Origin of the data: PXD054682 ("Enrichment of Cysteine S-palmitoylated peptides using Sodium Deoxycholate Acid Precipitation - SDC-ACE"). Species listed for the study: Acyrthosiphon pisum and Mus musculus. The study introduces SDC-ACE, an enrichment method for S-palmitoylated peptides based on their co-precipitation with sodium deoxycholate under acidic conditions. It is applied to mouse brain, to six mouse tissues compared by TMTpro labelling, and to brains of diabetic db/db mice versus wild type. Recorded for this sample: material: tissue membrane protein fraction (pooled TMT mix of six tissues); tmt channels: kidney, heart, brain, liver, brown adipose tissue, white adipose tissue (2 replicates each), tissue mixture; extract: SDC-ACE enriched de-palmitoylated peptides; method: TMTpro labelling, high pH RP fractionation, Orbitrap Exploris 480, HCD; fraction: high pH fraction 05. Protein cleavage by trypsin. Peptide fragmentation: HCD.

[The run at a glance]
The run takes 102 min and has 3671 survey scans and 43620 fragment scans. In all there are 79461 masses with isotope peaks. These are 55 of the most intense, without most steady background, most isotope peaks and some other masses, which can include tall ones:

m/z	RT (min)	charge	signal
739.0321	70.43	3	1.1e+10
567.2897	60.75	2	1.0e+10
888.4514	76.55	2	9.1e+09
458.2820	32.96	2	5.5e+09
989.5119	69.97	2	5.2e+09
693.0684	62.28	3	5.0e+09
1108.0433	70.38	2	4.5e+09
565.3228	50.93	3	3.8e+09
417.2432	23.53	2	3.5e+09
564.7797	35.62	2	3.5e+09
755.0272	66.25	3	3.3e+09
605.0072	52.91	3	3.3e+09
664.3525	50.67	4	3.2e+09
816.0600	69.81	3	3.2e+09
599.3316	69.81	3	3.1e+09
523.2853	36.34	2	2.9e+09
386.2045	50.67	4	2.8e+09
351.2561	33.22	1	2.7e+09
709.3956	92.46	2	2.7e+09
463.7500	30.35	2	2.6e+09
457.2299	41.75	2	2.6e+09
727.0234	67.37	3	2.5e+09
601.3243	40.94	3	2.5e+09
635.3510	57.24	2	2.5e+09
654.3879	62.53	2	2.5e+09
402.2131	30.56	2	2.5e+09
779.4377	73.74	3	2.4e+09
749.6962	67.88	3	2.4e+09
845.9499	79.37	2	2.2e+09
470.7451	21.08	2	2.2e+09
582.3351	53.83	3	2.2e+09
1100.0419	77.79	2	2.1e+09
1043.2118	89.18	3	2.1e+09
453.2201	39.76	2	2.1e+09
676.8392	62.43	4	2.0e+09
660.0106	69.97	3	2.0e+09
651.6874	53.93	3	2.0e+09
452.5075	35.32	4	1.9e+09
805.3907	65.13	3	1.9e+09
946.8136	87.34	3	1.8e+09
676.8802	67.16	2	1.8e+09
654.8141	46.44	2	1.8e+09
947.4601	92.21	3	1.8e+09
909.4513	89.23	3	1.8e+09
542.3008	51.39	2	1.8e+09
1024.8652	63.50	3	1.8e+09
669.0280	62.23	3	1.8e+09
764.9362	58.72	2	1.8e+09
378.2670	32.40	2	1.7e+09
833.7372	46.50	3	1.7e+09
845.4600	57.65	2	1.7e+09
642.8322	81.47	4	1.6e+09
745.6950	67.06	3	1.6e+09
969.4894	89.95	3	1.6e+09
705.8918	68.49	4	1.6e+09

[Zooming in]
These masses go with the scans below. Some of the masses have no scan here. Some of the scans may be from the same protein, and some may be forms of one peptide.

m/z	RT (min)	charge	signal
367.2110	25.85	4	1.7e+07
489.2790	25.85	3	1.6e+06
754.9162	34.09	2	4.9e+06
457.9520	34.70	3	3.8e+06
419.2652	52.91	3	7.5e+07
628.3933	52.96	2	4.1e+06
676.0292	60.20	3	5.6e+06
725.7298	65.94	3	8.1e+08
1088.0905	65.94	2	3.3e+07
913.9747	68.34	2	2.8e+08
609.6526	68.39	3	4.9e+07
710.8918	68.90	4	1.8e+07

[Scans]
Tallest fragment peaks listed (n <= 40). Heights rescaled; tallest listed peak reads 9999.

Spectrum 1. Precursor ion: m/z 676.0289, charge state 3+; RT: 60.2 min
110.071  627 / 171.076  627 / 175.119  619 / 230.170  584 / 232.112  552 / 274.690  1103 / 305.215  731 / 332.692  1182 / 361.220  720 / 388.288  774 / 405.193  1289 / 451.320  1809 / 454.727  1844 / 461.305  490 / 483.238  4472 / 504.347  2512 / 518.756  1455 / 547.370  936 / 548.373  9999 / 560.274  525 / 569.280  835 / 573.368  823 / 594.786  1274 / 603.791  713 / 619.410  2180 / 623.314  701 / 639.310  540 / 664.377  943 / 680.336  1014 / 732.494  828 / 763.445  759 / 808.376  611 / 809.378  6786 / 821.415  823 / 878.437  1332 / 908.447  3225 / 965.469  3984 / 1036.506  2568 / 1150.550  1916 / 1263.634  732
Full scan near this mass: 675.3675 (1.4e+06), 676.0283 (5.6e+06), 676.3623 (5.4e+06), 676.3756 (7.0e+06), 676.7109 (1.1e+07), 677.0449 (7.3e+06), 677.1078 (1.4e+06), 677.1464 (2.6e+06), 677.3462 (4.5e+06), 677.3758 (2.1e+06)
Assigned peaks: y1 175.119; y3 361.220; y7 821.415; y8 878.437; y9 965.469; y9^2 483.238; y10 1036.506; y10^2 518.756; y11 1150.550; y12 1263.634; b2 504.347; b3 664.377; b3^2 332.692; b4 763.445; y12-H2O^2 623.314; tag ion 305.215
Candidate sequences:
1. AK(+304.21)C(+57.02)VINASGPFTDSVR - very strong

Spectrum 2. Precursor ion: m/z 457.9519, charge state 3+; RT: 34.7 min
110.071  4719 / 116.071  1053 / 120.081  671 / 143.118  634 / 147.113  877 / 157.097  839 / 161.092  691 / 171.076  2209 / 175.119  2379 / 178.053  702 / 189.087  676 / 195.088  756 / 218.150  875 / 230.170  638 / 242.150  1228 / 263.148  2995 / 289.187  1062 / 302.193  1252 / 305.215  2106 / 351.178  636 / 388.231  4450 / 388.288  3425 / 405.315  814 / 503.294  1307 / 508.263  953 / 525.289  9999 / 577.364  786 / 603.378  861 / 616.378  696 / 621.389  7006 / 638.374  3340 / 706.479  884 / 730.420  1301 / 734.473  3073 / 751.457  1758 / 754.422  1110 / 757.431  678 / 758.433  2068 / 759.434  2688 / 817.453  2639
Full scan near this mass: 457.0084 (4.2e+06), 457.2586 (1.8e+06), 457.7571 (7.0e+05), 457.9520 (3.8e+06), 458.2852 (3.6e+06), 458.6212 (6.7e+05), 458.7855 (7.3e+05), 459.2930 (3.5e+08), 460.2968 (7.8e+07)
Assigned peaks: y1 175.119; y4 388.231; y5 525.289; y5^2 263.148; y6 638.374; y7 751.457; b2 189.087; b3 621.389; b4 734.473; y5-NH3 508.263; b2-H2O 171.076; b3-H2O 603.378; b3-H2O^2 302.193; a2 161.092; a4 706.479; int. GV 157.097; int. HG 195.088; int. HGGV 351.178; immonium H 110.071; tag ion 305.215
Candidate sequences:
1. STK(+304.21)LIHGGVR - very strong

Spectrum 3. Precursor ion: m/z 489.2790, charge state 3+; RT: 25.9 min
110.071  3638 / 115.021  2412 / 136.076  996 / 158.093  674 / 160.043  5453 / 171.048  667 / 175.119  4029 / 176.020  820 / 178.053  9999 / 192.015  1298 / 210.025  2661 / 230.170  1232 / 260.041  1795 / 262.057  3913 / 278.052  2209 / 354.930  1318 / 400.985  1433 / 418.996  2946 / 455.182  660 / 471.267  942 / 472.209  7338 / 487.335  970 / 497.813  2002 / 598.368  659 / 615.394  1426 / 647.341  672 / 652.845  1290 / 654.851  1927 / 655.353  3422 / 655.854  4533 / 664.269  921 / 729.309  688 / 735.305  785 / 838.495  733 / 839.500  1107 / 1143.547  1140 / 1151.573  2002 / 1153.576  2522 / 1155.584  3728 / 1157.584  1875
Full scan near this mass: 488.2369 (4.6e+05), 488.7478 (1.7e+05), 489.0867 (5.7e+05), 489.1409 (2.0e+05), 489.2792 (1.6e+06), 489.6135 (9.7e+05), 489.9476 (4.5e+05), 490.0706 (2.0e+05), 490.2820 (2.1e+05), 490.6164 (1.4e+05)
Assigned peaks: y1 175.119; y3 472.209; y6 729.309; b4^2 497.813; y1-NH3 158.093; y3-NH3 455.182; immonium H 110.071
Candidate sequences:
1. (+304.21)-K(+304.21)AADHC(+57.02)R - strong

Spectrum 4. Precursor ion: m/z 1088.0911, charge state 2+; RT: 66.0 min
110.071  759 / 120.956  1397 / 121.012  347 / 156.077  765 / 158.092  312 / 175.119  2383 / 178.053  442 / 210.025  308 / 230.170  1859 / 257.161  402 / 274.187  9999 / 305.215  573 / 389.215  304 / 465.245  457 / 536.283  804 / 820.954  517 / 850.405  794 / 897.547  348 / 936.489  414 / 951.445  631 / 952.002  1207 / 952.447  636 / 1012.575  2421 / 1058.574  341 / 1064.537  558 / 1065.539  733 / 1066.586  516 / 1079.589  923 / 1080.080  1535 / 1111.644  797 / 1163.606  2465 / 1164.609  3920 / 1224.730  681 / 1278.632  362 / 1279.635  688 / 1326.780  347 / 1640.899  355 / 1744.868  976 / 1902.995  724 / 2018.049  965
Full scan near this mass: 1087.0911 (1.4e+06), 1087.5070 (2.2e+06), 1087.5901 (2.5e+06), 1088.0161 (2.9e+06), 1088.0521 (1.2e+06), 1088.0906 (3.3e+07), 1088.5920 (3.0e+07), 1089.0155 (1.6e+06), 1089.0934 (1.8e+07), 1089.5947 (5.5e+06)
Assigned peaks: y1 175.119; y2 274.187; y3 389.215; y4 536.283; y7 850.405; y8 951.445; y9 1064.537; y10 1163.606; y11 1278.632; b1 465.245; b2 897.547; b3 1012.575; b4 1111.644; b5 1224.730; y1-NH3 158.092; y2-NH3 257.161; tag ion 305.215; y8 iso1 952.447; y9 iso1 1065.539
Candidate sequences:
1. (+304.21)-C(+57.02)K(+304.21)DVLTGQEFDVR - very strong

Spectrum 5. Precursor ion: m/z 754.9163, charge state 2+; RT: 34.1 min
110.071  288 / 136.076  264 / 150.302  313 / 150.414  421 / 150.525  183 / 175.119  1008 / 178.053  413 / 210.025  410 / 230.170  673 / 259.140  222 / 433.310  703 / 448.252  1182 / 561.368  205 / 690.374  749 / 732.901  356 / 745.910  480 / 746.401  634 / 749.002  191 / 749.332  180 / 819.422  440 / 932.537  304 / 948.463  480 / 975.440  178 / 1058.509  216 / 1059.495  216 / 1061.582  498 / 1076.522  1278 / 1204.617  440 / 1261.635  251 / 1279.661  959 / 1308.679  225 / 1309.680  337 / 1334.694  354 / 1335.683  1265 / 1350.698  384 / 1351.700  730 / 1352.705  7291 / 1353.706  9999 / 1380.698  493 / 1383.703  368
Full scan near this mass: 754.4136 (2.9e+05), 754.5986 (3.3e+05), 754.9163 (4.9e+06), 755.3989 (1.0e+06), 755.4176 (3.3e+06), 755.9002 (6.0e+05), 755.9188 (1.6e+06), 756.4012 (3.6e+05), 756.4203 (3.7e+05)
Assigned peaks: y1 175.119; y4 448.252; y6 690.374; y7 819.422; y8 948.463; y9 1076.522; b1 433.310; b2 561.368; b5 932.537; b6 1061.582; y2-NH3 259.140; y9-H2O 1058.509; y9-NH3 1059.495; precursor-H2O^2 745.910; precursor-NH3^2 746.401
Candidate sequences:
1. (+304.21)-KQEELETATR - moderate
2. K(+304.21)QEELETATR - very weak
The peaks do not settle the modification site.

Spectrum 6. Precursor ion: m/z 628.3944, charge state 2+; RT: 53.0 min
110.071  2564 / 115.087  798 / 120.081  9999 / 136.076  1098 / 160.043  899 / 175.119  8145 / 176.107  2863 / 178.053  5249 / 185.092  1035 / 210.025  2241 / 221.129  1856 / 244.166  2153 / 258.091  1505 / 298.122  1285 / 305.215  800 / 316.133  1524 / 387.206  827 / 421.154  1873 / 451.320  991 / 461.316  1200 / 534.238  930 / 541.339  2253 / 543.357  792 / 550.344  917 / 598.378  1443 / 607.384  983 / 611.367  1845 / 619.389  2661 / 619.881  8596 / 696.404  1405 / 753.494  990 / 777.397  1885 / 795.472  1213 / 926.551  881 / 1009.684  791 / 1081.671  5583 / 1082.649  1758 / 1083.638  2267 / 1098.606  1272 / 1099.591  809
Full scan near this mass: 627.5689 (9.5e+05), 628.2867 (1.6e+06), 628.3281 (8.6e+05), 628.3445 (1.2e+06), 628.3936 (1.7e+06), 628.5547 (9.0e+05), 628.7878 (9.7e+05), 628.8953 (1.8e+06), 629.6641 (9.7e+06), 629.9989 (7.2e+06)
Assigned peaks: y1 175.119; y6 696.404; y7 795.472; b1 461.316; b7 1081.671; b7^2 541.339; b2-NH3 543.357; b4-NH3 753.494; precursor-H2O^2 619.389; precursor-NH3^2 619.881; tag ion 305.215
Candidate sequences:
1. (+304.21)-RVPIPVDR - strong

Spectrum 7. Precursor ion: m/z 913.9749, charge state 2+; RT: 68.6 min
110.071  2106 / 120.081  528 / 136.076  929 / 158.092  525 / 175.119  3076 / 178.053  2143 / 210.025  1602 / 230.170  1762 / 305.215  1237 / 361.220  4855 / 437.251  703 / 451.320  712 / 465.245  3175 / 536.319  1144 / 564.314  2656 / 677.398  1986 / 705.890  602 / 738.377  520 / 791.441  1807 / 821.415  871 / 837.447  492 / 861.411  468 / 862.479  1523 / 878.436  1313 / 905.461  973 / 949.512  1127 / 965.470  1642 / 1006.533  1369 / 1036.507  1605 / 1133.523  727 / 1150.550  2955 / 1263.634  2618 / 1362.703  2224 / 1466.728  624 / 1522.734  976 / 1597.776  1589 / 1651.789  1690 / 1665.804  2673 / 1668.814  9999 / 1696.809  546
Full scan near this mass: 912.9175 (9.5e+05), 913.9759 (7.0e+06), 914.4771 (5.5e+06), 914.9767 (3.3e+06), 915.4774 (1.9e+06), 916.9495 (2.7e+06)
Against scan 1, this peptide measures about 199.13 Da lighter. Recurring here: that scan's y1, y3, y7, y8, y9, y10, y11 and y12. Moved by the same mass: that scan's b3 to 465.245 (b1 here), b4 to 564.314 (b2 here).
Assigned peaks: y1 175.119; y3 361.220; y7 821.415; y8 878.436; y9 965.470; y10 1036.507; y11 1150.550; y12 1263.634; y13 1362.703; b1 465.245; b2 564.314; b3 677.398; b4 791.441; b5 862.479; b6 949.512; b7 1006.533; b11 1466.728; y1-NH3 158.092; y8-NH3 861.411; y11-NH3 1133.523; a1 437.251; a2 536.319; precursor-NH3^2 905.461; immonium F 120.081; tag ion 305.215
Candidate sequences:
1. (+304.21)-C(+57.02)VINASGPFTDSVR - very strong

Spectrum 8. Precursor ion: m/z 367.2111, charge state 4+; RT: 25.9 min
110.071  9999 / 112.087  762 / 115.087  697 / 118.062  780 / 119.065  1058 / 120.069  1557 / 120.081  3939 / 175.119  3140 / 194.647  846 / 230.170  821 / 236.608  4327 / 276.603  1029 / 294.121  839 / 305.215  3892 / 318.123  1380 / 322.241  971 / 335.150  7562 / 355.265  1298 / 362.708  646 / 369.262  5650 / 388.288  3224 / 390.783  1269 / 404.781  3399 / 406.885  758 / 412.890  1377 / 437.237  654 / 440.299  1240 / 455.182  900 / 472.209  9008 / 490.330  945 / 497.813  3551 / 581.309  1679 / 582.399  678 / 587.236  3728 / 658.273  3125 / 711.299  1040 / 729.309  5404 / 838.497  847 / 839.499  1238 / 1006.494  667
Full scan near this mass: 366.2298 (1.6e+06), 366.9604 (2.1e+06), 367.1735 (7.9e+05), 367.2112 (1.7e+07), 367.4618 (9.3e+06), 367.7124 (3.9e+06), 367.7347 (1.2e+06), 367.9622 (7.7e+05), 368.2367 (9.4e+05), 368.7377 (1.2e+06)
The same neutral mass as scan 3, in a different charge state and at about the same time. Recurring here: scan 3's b4^2, y1, y3 and y6.
Assigned peaks: y1 175.119; y2 335.150; y3 472.209; y3^2 236.608; y4 587.236; y4^2 294.121; y5 658.273; y6 729.309; b1^2 369.262; b2^2 404.781; b3^2 440.299; b4^2 497.813; y2-NH3 318.123; y3-NH3 455.182; y6-H2O 711.299; precursor-H2O^4 362.708; immonium H 110.071; immonium R-NH3 112.087; tag ion 305.215
Candidate sequences:
1. (+304.21)-K(+304.21)AADHC(+57.02)R - very strong

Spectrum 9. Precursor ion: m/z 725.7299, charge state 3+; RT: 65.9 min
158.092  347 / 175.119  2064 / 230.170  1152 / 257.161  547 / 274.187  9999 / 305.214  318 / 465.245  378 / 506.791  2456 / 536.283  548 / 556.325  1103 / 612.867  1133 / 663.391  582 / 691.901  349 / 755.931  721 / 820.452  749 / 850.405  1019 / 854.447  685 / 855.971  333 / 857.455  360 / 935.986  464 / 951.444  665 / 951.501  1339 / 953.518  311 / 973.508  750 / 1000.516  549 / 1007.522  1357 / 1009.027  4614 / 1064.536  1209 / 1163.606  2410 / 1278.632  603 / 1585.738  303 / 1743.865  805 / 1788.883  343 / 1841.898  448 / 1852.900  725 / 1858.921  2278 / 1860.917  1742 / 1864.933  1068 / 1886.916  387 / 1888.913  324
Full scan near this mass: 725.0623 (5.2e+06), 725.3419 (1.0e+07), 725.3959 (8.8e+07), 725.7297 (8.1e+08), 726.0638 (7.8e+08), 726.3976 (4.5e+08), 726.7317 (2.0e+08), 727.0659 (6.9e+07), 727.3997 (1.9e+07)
The same neutral mass as scan 4, at another charge and at about the same time. Recurring here: scan 4's y1, y2, y4, y7, y8, y9, y10 and y11.
Assigned peaks: y1 175.119; y2 274.187; y4 536.283; y7 850.405; y8 951.444; y9 1064.536; y10 1163.606; y11 1278.632; y12^2 855.971; b1 465.245; b3^2 506.791; b4^2 556.325; b5^2 612.867; b6^2 663.391; b7^2 691.901; b8^2 755.931; b9^2 820.452; b11^2 951.501; y1-NH3 158.092; y2-NH3 257.161; tag ion 305.214
Candidate sequences:
1. (+304.21)-C(+57.02)K(+304.21)DVLTGQEFDVR - very strong

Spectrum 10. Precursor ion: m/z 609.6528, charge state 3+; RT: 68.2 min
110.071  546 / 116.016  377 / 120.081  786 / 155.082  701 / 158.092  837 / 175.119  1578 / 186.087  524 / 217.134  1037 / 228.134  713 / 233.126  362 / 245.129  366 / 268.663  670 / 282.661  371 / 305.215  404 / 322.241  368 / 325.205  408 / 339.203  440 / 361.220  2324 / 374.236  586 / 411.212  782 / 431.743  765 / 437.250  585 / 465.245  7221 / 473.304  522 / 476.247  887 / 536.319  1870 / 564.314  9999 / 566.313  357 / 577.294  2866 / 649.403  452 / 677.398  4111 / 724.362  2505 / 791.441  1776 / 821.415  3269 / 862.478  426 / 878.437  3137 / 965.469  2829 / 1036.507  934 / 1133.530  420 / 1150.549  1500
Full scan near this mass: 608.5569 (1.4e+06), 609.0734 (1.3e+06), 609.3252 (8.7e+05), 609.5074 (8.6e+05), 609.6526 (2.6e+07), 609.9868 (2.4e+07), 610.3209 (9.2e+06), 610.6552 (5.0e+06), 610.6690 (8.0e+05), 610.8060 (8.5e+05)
The same neutral mass as scan 7, in a different charge state and at about the same time. Recurring here: that scan's b5, y1, y3, y7, y8, y9, y10 and y11.
Assigned peaks: y1 175.119; y3 361.220; y4 476.247; y5 577.294; y6 724.362; y7 821.415; y7^2 411.212; y8 878.437; y9 965.469; y10 1036.507; y11 1150.549; b1 465.245; b2 564.314; b3 677.398; b4 791.441; b5 862.478; y1-NH3 158.092; y11-NH3 1133.530; a1 437.250; a2 536.319; a3 649.403; int. GP 155.082; int. NA 186.087; int. PF-CO 217.134; int. IN 228.134; int. PF 245.129; immonium F 120.081; tag ion 305.215
Candidate sequences:
1. (+304.21)-C(+57.02)VINASGPFTDSVR - very strong

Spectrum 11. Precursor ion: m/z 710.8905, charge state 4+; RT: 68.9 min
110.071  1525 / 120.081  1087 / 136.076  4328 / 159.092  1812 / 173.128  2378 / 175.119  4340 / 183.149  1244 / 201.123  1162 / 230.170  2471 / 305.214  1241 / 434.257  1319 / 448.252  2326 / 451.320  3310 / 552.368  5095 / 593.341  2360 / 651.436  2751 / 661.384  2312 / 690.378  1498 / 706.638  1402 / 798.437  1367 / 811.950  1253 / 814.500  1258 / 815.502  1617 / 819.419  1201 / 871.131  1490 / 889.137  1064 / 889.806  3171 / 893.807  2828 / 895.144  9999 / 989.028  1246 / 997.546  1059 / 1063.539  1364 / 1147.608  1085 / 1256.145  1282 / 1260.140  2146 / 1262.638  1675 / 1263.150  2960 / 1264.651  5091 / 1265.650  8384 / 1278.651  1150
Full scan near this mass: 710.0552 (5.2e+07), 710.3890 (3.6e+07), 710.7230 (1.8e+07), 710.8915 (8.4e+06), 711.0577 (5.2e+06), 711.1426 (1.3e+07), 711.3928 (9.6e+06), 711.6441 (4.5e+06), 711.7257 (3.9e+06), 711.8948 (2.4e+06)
Assigned peaks: y1 175.119; y4 448.252; y6 690.378; y7 819.419; y12^3 593.341; y14^2 997.546; y16^2 1147.608; b1 434.257; b3 661.384; b6 1063.539; b14^3 798.437; y14-NH3^2 989.028; precursor-NH3^4 706.638; immonium W 159.092; tag ion 305.214
Candidate sequences:
1. (+304.21)-ELNWSELRK(+304.21)QEELETATR - very strong

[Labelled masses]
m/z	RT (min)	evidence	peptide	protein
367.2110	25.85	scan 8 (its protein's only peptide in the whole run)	(+304.21)-K(+304.21)AADHC(+57.02)R	Arhgef12 (rests on one peptide)
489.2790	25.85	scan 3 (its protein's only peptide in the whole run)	(+304.21)-K(+304.21)AADHC(+57.02)R	Arhgef12 (rests on one peptide)
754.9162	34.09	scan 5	(+304.21)-KQEELETATR (site uncertain)	Gpd2
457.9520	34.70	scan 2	STK(+304.21)LIHGGVR	Gpd2
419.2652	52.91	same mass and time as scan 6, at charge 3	(+304.21)-RVPIPVDR	Gpd2
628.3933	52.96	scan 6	(+304.21)-RVPIPVDR	Gpd2
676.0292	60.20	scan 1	AK(+304.21)C(+57.02)VINASGPFTDSVR	Gpd2
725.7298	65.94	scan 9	(+304.21)-C(+57.02)K(+304.21)DVLTGQEFDVR	Gpd2
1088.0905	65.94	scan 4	(+304.21)-C(+57.02)K(+304.21)DVLTGQEFDVR	Gpd2
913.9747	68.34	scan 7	(+304.21)-C(+57.02)VINASGPFTDSVR	Gpd2
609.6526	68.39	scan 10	(+304.21)-C(+57.02)VINASGPFTDSVR	Gpd2
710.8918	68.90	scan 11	(+304.21)-ELNWSELRK(+304.21)QEELETATR	Gpd2

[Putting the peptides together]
- Scans 1, 2, 4, 5, 6, 7, 9, 10 and 11: 7 peptides of Glycerol-3-phosphate dehydrogenase, mitochondrial (Gpd2, Q64521). These scans cover residues 111-120, 270-298, 580-597 and 715-722 of its 727 residues.